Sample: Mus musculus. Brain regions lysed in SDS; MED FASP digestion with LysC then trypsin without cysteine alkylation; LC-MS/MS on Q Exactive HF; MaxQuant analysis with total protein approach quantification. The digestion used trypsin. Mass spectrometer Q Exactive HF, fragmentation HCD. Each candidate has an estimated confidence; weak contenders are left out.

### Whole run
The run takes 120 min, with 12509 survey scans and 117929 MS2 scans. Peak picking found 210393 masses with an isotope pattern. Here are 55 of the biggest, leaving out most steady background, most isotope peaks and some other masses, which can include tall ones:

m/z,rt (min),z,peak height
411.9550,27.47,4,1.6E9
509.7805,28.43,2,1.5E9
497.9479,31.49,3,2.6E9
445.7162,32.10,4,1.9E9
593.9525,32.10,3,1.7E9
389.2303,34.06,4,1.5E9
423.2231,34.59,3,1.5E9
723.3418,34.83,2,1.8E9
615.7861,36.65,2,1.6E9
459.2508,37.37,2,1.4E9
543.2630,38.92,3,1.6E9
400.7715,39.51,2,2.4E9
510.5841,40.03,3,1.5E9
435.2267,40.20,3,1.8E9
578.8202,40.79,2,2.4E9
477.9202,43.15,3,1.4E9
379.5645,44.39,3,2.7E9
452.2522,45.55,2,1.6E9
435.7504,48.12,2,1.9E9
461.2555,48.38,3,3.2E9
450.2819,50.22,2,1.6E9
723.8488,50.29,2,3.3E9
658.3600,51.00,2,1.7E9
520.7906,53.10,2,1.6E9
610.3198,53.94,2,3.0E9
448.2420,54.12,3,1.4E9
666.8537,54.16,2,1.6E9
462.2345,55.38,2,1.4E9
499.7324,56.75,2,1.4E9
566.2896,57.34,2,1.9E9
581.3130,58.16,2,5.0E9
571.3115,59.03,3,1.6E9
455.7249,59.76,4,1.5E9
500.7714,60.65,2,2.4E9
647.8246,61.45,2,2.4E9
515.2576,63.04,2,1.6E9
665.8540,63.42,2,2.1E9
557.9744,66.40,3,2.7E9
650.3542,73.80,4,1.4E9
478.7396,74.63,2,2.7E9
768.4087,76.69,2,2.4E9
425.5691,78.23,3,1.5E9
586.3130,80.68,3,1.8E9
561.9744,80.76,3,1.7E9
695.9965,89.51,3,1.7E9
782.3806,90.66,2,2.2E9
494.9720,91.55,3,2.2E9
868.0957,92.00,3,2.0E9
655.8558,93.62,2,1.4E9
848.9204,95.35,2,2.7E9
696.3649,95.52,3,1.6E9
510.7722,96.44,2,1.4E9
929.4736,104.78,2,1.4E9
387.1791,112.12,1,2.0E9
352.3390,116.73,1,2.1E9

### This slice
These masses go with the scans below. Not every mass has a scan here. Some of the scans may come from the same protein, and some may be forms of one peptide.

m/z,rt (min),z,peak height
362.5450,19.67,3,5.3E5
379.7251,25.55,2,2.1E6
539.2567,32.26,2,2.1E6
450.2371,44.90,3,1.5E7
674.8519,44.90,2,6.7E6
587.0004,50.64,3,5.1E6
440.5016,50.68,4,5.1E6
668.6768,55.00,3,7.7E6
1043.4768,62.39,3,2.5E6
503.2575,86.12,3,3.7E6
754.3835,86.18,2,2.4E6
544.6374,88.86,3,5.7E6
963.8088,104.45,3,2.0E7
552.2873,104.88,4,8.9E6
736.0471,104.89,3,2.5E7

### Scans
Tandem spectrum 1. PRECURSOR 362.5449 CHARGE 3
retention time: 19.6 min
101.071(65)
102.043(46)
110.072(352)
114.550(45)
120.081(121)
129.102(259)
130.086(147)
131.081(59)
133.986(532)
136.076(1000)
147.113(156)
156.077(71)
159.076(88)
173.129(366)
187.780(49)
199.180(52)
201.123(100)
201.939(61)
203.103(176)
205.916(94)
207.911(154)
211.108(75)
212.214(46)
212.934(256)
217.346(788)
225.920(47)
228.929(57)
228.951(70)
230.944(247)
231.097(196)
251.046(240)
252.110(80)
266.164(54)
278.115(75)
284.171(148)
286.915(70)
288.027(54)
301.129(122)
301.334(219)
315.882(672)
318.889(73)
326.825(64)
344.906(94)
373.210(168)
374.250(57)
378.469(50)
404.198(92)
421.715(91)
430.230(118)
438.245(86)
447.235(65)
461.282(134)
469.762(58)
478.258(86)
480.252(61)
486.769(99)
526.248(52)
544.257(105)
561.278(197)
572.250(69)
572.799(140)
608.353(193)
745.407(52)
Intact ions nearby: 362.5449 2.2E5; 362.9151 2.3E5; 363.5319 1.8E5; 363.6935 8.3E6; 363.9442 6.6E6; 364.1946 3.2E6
Peptide call: ILNHFSARK
ID confidence: 99%
Not ruled out: nothing close
Fragment annotation: [(110.072, "immonium H"), (129.102, "y1-18"), (608.353, "y5"), (373.210, "y6(2+)"), (147.113, "y1"), (130.086, "y1-17"), (461.282, "y4"), (120.081, "immonium F"), (430.230, "y7(2+)"), (486.769, "y8(2+)"), (421.715, "y7-17(2+)"), (478.258, "y8-17(2+)"), (374.250, "y3"), (745.407, "y6"), (199.180, "a2")]

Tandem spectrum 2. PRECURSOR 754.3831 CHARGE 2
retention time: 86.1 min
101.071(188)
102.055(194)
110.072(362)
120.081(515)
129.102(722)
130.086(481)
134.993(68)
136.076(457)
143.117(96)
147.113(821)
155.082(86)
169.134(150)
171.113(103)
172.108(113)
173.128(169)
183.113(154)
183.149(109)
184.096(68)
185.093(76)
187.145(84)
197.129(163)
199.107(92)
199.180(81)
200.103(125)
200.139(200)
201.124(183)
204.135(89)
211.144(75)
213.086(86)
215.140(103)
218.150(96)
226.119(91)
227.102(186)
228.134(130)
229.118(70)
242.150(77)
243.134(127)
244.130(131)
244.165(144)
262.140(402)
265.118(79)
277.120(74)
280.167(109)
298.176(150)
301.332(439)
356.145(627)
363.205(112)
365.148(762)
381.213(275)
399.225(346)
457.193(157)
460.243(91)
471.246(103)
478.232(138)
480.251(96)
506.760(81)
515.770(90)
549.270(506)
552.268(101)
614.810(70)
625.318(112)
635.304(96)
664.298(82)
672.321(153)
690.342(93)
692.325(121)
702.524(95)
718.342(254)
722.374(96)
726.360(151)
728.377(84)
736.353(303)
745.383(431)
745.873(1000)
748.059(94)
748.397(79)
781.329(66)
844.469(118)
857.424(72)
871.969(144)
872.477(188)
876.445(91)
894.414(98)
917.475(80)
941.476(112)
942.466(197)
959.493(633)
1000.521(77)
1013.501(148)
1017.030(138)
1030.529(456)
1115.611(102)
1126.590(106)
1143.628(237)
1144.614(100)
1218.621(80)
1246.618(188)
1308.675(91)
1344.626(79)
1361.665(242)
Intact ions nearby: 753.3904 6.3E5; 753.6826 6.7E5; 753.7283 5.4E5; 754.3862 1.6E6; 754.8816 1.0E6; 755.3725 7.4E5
Peptide call: QAFERLVDAICDK
ID confidence: 99%
Not ruled out: nothing close
Fragment annotation: [(745.873, "precursor-17(2+)"), (147.113, "y1"), (365.148, "y3"), (129.102, "y1-18"), (959.493, "b8"), (120.081, "immonium F"), (549.270, "y5"), (130.086, "y1-17"), (1030.529, "b9"), (745.383, "precursor-18(2+)"), (262.140, "y2"), (399.225, "internal-LVDA"), (1361.665, "b12"), (1143.628, "b10"), (942.466, "b8-17"), (102.055, "immonium E"), (1246.618, "b11"), (101.071, "a1"), (672.321, "b12-18(2+)"), (1013.501, "b9-17"), (478.232, "y4"), (244.130, "y2-18"), (200.103, "b2"), (844.469, "b7"), (172.108, "a2"), (941.476, "b8-18"), (1126.590, "b10-17"), (471.246, "b8-18(2+)"), (480.251, "b8(2+)"), (1308.675, "y11"), (876.445, "y8"), (515.770, "b9(2+)"), (728.377, "b6-17"), (664.298, "y6"), (506.760, "b9-18(2+)"), (1218.621, "a11"), (1344.626, "b12-17"), (277.120, "internal-FE"), (614.810, "b11-18(2+)")]

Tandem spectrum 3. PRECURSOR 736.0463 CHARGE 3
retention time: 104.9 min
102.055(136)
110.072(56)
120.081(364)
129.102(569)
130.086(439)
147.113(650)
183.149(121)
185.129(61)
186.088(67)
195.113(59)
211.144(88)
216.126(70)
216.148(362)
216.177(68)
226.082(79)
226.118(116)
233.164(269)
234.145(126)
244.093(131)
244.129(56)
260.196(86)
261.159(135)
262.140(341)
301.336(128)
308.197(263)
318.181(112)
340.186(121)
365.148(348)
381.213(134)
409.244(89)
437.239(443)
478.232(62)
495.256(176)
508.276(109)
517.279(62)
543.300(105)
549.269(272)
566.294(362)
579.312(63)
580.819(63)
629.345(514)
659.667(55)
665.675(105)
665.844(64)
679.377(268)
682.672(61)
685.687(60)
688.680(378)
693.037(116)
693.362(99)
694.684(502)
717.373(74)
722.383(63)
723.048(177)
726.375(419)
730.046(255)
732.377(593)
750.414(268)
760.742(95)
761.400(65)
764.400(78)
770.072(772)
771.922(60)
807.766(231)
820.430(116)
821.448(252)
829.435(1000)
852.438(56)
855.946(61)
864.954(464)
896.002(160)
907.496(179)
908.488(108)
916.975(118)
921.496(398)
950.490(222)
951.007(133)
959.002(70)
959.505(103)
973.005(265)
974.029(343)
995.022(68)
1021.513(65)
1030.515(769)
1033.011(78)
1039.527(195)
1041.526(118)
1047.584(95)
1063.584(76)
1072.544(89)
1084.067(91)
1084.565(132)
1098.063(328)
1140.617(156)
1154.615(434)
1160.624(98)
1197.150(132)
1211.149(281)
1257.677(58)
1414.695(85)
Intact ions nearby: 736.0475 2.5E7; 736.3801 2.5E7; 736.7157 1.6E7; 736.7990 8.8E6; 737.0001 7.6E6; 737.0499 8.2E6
Relative to scan 2, this peptide measures about 698.37 Da heavier. Recurring here: scan 2's y1, y2, y3, y4 and y5. Moved by the same mass, divided by the ion's charge: that scan's b8(2+) to 829.435 (b14(2+) here), b9(2+) to 864.954 (b15(2+) here).
Peptide call: ENISVRQAFERLVDAICDK
ID confidence: 99%
Not ruled out: nothing close
Fragment annotation: [(829.435, "b14(2+)"), (1030.515, "b18(2+)"), (147.113, "y1"), (129.102, "y1-18"), (864.954, "b15(2+)"), (130.086, "y1-17"), (921.496, "b16(2+)"), (120.081, "immonium F"), (365.148, "y3"), (262.140, "y2"), (549.269, "y5"), (973.005, "b17(2+)"), (730.046, "precursor-18(3+)"), (102.055, "a1"), (244.093, "b2"), (916.975, "y16-17(2+)"), (820.430, "b14-18(2+)"), (693.037, "y18(3+)"), (226.082, "b2-18"), (1021.513, "b18-18(2+)"), (665.844, "b11(2+)"), (722.383, "b12(2+)"), (478.232, "y4"), (855.946, "b15-18(2+)"), (771.922, "b13(2+)"), (244.129, "y2-18")]

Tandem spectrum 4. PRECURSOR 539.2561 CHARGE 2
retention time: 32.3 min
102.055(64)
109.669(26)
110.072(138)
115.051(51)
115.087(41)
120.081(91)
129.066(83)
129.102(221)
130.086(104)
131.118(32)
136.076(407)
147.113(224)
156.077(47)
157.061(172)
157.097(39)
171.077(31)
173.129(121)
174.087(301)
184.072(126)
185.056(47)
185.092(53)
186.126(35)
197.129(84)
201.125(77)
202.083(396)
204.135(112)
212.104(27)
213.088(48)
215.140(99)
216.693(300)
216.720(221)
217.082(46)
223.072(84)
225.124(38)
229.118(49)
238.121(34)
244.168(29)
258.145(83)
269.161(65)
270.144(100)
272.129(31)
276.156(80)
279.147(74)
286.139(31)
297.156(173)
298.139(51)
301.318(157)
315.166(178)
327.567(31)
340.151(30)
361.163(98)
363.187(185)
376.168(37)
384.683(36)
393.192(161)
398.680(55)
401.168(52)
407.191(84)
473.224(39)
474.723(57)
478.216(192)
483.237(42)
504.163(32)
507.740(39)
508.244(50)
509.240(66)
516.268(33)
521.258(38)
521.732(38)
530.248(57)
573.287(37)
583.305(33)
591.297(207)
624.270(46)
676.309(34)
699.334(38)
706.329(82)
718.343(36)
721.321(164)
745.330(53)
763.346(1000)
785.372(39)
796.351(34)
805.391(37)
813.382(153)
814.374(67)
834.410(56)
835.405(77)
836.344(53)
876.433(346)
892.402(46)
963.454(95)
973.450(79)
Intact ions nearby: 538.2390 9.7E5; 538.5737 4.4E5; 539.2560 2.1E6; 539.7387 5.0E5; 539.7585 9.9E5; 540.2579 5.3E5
Peptide call: NSIGDIDSEK
ID confidence: 99%
Not ruled out: nothing close
Fragment annotation: [(763.346, "y7"), (202.083, "b2"), (876.433, "y8"), (174.087, "a2"), (147.113, "y1"), (129.102, "y1-18"), (591.297, "y5"), (478.216, "y4"), (363.187, "y3"), (315.166, "b3"), (297.156, "b3-18"), (184.072, "b2-18"), (173.129, "internal-SI-28"), (130.086, "y1-17"), (963.454, "y9"), (258.145, "y2-18"), (706.329, "y6"), (276.156, "y2"), (201.125, "internal-SI"), (102.055, "immonium E"), (530.248, "precursor-18(2+)"), (745.330, "y7-18"), (401.168, "internal-GDID"), (298.139, "b3-17"), (229.118, "internal-DI"), (185.056, "b2-17"), (217.082, "internal-SE"), (473.224, "y9-18(2+)"), (573.287, "y5-18"), (286.139, "internal-IGD")]

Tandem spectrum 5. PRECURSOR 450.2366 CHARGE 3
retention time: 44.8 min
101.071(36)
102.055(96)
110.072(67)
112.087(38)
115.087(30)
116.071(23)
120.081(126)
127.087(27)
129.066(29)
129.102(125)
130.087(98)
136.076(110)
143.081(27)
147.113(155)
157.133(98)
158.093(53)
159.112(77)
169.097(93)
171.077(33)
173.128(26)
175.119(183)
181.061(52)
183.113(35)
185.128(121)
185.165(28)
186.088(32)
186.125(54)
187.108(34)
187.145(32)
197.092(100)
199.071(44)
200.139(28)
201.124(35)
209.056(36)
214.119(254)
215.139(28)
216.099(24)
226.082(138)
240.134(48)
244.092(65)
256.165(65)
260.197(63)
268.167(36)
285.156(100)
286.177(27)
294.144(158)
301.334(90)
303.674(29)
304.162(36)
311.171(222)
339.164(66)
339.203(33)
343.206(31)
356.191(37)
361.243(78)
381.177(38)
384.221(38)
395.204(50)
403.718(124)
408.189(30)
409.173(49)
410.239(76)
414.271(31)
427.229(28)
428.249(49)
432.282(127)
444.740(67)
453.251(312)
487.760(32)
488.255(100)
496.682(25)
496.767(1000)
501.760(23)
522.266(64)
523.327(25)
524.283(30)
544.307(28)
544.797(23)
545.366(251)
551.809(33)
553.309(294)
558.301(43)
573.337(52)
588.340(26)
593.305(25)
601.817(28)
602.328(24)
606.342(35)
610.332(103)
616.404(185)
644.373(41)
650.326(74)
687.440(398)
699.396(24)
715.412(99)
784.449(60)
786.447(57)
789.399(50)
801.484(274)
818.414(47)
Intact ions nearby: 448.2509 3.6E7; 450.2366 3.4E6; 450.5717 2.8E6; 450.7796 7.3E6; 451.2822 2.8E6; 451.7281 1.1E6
Peptide call: ENISVRQAFER
ID confidence: 99%
Not ruled out: nothing close
Fragment annotation: [(496.767, "y8(2+)"), (453.251, "y7(2+)"), (553.309, "y9(2+)"), (175.119, "y1"), (226.082, "b2-18"), (120.081, "immonium F"), (403.718, "y6(2+)"), (610.332, "y10(2+)"), (488.255, "y8-17(2+)"), (102.055, "a1"), (650.326, "y5"), (444.740, "y7-17(2+)"), (339.164, "b3-18"), (244.092, "b2"), (522.266, "y4"), (158.093, "y1-17"), (789.399, "y6-17"), (395.204, "y6-17(2+)"), (112.087, "immonium R-17"), (304.162, "y2"), (101.071, "immonium Q"), (487.760, "y8-18(2+)"), (601.817, "y10-17(2+)"), (544.307, "y9-18(2+)"), (216.099, "a2"), (544.797, "y9-17(2+)")]

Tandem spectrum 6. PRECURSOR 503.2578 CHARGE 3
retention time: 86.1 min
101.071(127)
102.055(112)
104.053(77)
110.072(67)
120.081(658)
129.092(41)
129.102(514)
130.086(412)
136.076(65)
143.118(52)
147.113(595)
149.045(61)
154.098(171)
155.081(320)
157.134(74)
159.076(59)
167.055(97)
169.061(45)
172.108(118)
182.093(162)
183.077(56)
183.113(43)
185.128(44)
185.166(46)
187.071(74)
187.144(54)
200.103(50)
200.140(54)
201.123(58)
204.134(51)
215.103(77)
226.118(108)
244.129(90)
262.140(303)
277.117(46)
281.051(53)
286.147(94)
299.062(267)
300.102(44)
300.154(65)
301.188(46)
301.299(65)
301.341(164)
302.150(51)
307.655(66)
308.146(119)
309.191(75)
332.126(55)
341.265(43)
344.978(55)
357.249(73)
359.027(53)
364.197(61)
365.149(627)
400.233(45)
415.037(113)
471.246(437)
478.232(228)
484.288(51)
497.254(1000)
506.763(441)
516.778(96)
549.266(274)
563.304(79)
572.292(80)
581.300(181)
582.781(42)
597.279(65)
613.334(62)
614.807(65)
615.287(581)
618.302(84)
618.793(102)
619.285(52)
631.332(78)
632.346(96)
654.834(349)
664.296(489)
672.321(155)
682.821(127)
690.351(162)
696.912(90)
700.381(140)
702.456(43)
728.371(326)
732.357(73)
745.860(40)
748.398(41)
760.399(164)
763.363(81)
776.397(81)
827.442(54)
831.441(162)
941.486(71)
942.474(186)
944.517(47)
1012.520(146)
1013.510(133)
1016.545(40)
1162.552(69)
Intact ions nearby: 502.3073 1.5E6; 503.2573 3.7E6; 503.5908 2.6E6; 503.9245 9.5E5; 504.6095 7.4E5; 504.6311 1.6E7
Same neutral mass as scan 2, at another charge and at about the same time. The peaks in common include that scan's b2, y1, y2, y3, y4, y5 and y6.
Peptide call: QAFERLVDAICDK
ID confidence: 99%
Not ruled out: nothing close
Fragment annotation: [(497.254, "precursor-18(3+)"), (120.081, "immonium F"), (365.149, "y3"), (147.113, "y1"), (615.287, "b5-17"), (129.102, "y1-18"), (664.296, "y6"), (506.763, "b9-18(2+)"), (471.246, "b8-18(2+)"), (130.086, "y1-17"), (654.834, "y11(2+)"), (728.371, "b6-17"), (262.140, "y2"), (549.266, "y5"), (478.232, "y4"), (942.474, "b8-17"), (581.300, "y10(2+)"), (690.351, "y12(2+)"), (182.093, "b2-18"), (672.321, "b12-18(2+)"), (1012.520, "b9-18"), (1013.510, "b9-17"), (101.071, "a1"), (308.146, "b5-17(2+)"), (172.108, "a2"), (102.055, "immonium E"), (516.778, "y9(2+)"), (244.129, "y2-18"), (763.363, "y7"), (572.292, "y10-18(2+)"), (563.304, "b10-18(2+)"), (215.103, "internal-VD"), (157.134, "internal-AI-28"), (187.071, "internal-DA"), (941.486, "b8-18"), (307.655, "b5-18(2+)"), (614.807, "b11-18(2+)"), (300.154, "internal-DAI"), (364.197, "b6-18(2+)"), (159.076, "internal-DA-28"), (183.077, "y3(2+)"), (332.126, "internal-ICD"), (827.442, "b7-17"), (484.288, "internal-RLVD"), (200.103, "b2"), (277.117, "internal-FE"), (185.128, "internal-AI")]

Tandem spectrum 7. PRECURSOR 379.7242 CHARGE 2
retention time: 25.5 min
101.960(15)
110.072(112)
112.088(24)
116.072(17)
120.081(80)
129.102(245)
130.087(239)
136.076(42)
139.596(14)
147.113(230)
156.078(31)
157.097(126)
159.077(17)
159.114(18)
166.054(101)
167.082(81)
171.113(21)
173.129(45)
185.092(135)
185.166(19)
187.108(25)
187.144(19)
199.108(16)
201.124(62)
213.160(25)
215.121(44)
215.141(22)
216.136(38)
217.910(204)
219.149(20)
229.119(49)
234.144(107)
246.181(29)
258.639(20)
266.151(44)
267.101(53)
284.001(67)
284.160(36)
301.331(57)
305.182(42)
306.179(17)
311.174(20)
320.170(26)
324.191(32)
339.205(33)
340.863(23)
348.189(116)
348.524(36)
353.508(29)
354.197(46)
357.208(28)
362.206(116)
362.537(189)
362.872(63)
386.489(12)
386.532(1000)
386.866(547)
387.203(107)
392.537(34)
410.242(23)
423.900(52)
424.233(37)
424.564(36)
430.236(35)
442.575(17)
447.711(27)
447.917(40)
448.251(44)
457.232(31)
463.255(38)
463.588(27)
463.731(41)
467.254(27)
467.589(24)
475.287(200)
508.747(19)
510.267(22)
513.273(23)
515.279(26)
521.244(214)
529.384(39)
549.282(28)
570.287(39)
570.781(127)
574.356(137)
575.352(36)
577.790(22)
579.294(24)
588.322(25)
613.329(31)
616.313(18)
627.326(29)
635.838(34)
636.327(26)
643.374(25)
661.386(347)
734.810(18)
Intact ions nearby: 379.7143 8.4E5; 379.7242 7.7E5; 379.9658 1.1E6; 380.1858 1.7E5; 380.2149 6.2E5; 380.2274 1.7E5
Peptide call: PSVLGASK
ID confidence: 99%
Not ruled out: nothing close
Fragment annotation: [(661.386, "y7"), (129.102, "y1-18"), (130.087, "y1-17"), (147.113, "y1"), (475.287, "y5"), (574.356, "y6"), (185.092, "b2"), (157.097, "a2"), (362.206, "y4"), (234.144, "y2"), (167.082, "b2-18"), (266.151, "b3-18"), (305.182, "y3"), (216.136, "y2-18"), (284.160, "b3"), (643.374, "y7-18")]

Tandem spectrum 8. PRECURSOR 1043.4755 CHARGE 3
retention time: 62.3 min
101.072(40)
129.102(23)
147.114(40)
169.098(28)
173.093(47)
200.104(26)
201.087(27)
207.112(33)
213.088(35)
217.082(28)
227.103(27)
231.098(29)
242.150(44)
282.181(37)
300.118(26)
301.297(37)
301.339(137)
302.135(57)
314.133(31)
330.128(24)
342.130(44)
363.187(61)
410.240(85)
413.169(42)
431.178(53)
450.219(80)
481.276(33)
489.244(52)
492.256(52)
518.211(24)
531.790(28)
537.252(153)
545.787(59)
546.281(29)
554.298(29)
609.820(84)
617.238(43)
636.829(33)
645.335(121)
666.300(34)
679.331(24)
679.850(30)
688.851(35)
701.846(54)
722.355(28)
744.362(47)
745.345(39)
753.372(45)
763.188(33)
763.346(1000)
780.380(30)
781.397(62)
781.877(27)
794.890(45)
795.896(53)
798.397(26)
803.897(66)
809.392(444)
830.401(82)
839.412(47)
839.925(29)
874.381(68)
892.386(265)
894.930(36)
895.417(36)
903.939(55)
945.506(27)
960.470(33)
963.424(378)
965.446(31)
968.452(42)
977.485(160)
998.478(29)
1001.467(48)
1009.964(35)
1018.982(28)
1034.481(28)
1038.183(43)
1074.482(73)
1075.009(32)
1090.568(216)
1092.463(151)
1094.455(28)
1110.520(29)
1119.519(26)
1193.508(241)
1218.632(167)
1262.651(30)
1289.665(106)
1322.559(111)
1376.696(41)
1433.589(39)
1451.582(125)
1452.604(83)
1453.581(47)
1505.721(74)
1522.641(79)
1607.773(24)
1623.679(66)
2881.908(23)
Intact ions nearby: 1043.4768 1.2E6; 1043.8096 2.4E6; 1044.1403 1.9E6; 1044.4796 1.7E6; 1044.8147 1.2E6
Peptide call: SFTRGPYPALQASETAEETEAEPESSSEK
ID confidence: 99%
Not ruled out: nothing close
Fragment annotation: [(763.346, "y7"), (809.392, "b7"), (963.424, "y9"), (892.386, "y8"), (1193.508, "y11"), (1090.568, "b10"), (1218.632, "b11"), (977.485, "b9"), (537.252, "y5"), (1092.463, "y10"), (645.335, "b12(2+)"), (1322.559, "y12"), (1289.665, "b12"), (410.240, "internal-PALQ"), (609.820, "b11(2+)"), (830.401, "b16-18(2+)"), (450.219, "y4"), (1522.641, "y14"), (1505.721, "b14"), (874.381, "y8-18"), (803.897, "b15(2+)"), (1623.679, "y15"), (781.397, "a7"), (363.187, "y3"), (545.787, "b10(2+)"), (302.135, "internal-ETA"), (903.939, "b17(2+)"), (431.178, "internal-ETAE"), (489.244, "b9(2+)"), (492.256, "b4"), (173.093, "y3-18(2+)"), (744.362, "b14-18(2+)"), (839.412, "b16(2+)"), (794.890, "b15-18(2+)"), (753.372, "b14(2+)"), (242.150, "internal-LQ"), (617.238, "internal-PESSSE"), (968.452, "b18(2+)"), (1376.696, "b13"), (101.072, "immonium Q"), (147.114, "y1"), (745.345, "y7-18"), (1433.589, "y13-18"), (282.181, "internal-PAL"), (894.930, "b17-18(2+)"), (895.417, "b17-17(2+)"), (1009.964, "b19-18(2+)"), (688.851, "b13(2+)"), (213.088, "internal-ET-18"), (666.300, "y6"), (481.276, "internal-PALQA"), (207.112, "a2"), (636.829, "b12-17(2+)"), (965.446, "y27(3+)"), (314.133, "internal-PES"), (679.850, "b13-18(2+)"), (1110.520, "b21-17(2+)"), (231.098, "internal-ET"), (1018.982, "b19(2+)"), (169.098, "internal-PA"), (217.082, "internal-SE"), (227.103, "internal-EP"), (201.087, "internal-AE"), (200.104, "internal-QA"), (330.128, "internal-AEE"), (129.102, "y1-18")]

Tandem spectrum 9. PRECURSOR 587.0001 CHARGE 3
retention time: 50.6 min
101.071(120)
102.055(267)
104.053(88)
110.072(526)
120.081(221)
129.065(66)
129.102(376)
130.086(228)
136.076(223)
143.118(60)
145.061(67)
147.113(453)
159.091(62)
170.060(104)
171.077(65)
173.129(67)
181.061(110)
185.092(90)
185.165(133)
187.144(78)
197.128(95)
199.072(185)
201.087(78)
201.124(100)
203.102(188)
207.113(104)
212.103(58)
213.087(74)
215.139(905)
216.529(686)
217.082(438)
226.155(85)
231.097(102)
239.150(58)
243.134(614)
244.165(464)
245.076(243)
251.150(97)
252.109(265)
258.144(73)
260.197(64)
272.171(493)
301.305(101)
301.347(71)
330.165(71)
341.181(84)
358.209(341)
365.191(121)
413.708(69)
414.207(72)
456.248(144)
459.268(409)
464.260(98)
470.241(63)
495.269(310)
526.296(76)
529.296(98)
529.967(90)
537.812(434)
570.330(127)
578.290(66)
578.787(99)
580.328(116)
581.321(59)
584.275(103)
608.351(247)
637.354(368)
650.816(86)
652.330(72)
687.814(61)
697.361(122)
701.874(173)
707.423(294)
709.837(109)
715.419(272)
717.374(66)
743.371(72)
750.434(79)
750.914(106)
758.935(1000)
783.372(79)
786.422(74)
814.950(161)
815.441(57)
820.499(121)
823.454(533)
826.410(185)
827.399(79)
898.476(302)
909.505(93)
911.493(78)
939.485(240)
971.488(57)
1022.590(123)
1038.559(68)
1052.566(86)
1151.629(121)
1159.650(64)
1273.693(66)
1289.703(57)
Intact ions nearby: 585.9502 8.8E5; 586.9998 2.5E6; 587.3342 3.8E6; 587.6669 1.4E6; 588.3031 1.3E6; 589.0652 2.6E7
Peptide call: IESPNREIIVLHNPK
ID confidence: 99%
Not ruled out: nothing close
Fragment annotation: [(758.935, "y13(2+)"), (215.139, "a2"), (243.134, "b2"), (823.454, "y14(2+)"), (110.072, "immonium H"), (244.165, "y2"), (147.113, "y1"), (217.082, "internal-ES"), (129.102, "y1-18"), (358.209, "y3"), (495.269, "y4"), (707.423, "y6"), (715.419, "y12(2+)"), (102.055, "immonium E"), (252.109, "internal-HN"), (608.351, "y5"), (939.485, "b8"), (130.086, "y1-17"), (199.072, "internal-ES-18"), (826.410, "b7"), (814.950, "y14-17(2+)"), (697.361, "b6"), (1151.629, "b10"), (820.499, "y7"), (365.191, "internal-LHN"), (464.260, "internal-VLHN"), (251.150, "internal-LH"), (185.092, "internal-SP"), (1052.566, "b9"), (226.155, "y2-18"), (341.181, "y3-17"), (750.434, "y13-17(2+)"), (911.493, "a8"), (414.207, "b7(2+)+i"), (330.165, "b3"), (413.708, "b7(2+)"), (470.241, "b8(2+)"), (581.321, "precursor-17(3+)"), (212.103, "internal-PN")]

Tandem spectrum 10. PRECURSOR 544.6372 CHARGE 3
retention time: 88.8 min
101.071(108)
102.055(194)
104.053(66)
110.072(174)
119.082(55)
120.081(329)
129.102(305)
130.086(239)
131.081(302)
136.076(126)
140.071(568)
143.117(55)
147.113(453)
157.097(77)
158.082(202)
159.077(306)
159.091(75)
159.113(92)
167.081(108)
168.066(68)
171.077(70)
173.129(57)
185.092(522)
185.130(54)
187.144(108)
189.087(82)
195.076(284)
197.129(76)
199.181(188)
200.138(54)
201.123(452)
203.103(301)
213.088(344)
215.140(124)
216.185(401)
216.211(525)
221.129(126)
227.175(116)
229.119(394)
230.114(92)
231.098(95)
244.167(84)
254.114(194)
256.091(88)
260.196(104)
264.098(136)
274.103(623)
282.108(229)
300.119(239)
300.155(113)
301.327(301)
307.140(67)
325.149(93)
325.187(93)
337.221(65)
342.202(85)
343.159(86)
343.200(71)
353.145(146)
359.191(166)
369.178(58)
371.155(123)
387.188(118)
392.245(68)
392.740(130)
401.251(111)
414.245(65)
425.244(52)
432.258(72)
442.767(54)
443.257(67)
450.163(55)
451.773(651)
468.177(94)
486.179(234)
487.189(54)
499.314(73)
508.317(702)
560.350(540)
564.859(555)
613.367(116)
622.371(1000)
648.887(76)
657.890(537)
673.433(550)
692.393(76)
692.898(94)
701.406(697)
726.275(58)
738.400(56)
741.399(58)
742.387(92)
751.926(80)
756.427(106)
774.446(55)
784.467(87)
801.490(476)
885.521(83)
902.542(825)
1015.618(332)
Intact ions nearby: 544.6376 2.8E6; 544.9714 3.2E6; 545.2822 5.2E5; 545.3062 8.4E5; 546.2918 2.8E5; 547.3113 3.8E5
Peptide call: ETSADILTQIGRSLK
ID confidence: 99%
Not ruled out: nothing close
Fragment annotation: [(622.371, "y11(2+)"), (902.542, "y8"), (508.317, "y9(2+)"), (701.406, "y13(2+)"), (451.773, "y8(2+)"), (274.103, "internal-SAD"), (564.859, "y10(2+)"), (673.433, "y6"), (560.350, "y5"), (657.890, "y12(2+)"), (801.490, "y7"), (147.113, "y1"), (201.123, "internal-SL"), (229.119, "internal-DI"), (213.088, "b2-18"), (1015.618, "y9"), (159.077, "internal-SA"), (129.102, "y1-18"), (131.081, "internal-SA-28"), (203.103, "a2"), (130.086, "y1-17"), (300.119, "b3-18"), (486.179, "b5-18"), (102.055, "a1"), (199.181, "internal-IL-28"), (392.740, "y7-17(2+)"), (215.140, "internal-LT"), (371.155, "b4-18"), (387.188, "internal-SADI"), (227.175, "internal-IL"), (613.367, "y11-18(2+)"), (300.155, "internal-ADI"), (401.251, "y7(2+)"), (101.071, "immonium Q"), (187.144, "internal-LT-28"), (260.196, "y2"), (231.098, "b2"), (692.898, "y13-17(2+)"), (325.187, "internal-LTQ-18"), (230.114, "internal-TQ"), (256.091, "internal-SAD-18"), (784.467, "y7-17"), (342.202, "internal-DIL"), (885.521, "y8-17"), (189.087, "internal-TS"), (751.926, "y14(2+)"), (692.393, "y13-18(2+)"), (197.129, "internal-LT-18"), (648.887, "y12-18(2+)"), (499.314, "y9-18(2+)"), (343.200, "internal-LTQ"), (171.077, "internal-TS-18"), (392.245, "y7-18(2+)"), (443.257, "y8-17(2+)"), (414.245, "internal-IGRS"), (337.221, "y6(2+)"), (173.129, "internal-SL-28"), (442.767, "y8-18(2+)")]

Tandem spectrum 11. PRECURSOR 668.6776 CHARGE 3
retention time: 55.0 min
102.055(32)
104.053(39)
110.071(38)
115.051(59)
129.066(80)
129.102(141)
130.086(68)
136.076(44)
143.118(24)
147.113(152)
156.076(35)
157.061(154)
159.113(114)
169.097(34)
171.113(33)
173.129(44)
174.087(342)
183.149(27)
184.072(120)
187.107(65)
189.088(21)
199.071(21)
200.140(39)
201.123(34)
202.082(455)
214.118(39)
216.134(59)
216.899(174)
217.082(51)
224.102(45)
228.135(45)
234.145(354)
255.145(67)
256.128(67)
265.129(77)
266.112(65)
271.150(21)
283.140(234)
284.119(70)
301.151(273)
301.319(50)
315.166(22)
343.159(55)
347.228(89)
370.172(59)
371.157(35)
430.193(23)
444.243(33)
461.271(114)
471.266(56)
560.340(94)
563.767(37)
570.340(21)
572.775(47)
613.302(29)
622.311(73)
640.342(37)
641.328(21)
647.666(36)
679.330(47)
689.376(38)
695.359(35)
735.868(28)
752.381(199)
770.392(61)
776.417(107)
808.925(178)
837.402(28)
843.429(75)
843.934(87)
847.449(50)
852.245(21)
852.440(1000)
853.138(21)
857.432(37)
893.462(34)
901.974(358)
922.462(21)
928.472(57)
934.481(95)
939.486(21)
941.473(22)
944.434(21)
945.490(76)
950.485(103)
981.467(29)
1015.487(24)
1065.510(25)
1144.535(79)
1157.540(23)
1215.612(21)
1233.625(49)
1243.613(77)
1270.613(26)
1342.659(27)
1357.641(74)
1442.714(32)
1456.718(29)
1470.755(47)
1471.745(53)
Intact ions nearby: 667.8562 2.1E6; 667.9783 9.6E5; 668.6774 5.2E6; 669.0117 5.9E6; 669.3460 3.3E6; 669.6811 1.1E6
Peptide call: NSVSINRPAMSASEVNISK
ID confidence: 99%
Not ruled out: nothing close
Fragment annotation: [(852.440, "y16(2+)"), (202.082, "b2"), (901.974, "y17(2+)"), (234.145, "y2"), (174.087, "a2"), (301.151, "b3"), (283.140, "b3-18"), (752.381, "y14(2+)"), (808.925, "y15(2+)"), (147.113, "y1"), (129.102, "y1-18"), (184.072, "b2-18"), (461.271, "y4"), (159.113, "internal-SV-28"), (776.417, "y7"), (934.481, "y9"), (560.340, "y5"), (347.228, "y3"), (843.934, "y16-17(2+)"), (945.490, "y18(2+)"), (843.429, "y16-18(2+)"), (130.086, "y1-17"), (187.107, "internal-SV"), (370.172, "b4-18"), (216.134, "y2-18"), (471.266, "internal-SINR"), (343.159, "internal-EVN"), (217.082, "internal-SE"), (847.449, "y8"), (228.135, "internal-IN"), (173.129, "internal-SI-28"), (214.118, "internal-VN"), (104.053, "immonium M"), (200.140, "internal-IN-28"), (689.376, "y6"), (695.359, "y13(2+)"), (371.157, "b4-17"), (169.097, "internal-PA"), (201.123, "internal-SI"), (893.462, "y17-17(2+)"), (444.243, "y4-17"), (102.055, "immonium E"), (430.193, "internal-SEVN"), (315.166, "internal-SIN"), (199.071, "internal-SE-18"), (271.150, "internal-NR"), (189.088, "internal-SE-28"), (1215.612, "y12-18")]

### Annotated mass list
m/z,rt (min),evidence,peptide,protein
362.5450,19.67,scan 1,ILNHFSARK,Ddhd2
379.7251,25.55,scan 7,PSVLGASK,Rab3b
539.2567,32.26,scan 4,NSIGDIDSEK,Ddhd2
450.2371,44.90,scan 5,ENISVRQAFER,Rab3b
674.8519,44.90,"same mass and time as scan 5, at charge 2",ENISVRQAFER,Rab3b
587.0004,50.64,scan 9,IESPNREIIVLHNPK,Ddhd2
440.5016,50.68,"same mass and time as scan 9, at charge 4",IESPNREIIVLHNPK,Ddhd2
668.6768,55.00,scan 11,NSVSINRPAMSASEVNISK,Ddhd2
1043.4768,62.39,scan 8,SFTRGPYPALQASETAEETEAEPESSSEK,Ddhd2
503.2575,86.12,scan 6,QAFERLVDAICDK,Rab3b
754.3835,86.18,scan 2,QAFERLVDAICDK,Rab3b
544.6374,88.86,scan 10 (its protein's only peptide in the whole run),ETSADILTQIGRSLK,Tmem109 (rests on one peptide)
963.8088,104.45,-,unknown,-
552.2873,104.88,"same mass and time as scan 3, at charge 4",ENISVRQAFERLVDAICDK,Rab3b
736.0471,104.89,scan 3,ENISVRQAFERLVDAICDK,Rab3b

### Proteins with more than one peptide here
- Scans 1, 4, 8, 9 and 11: 5 peptides of Triacylglycerol hydrolase DDHD2 (Ddhd2, Q80Y98). These scans cover residues 153-167, 366-375, 437-464 and 589-617 of its 699 residues.
- Scans 2, 3, 5, 6 and 7: 4 peptides of Ras-related protein Rab-3B (Rab3b, Q9CZT8). These scans cover residues 168-186 and 195-202 of its 219 residues.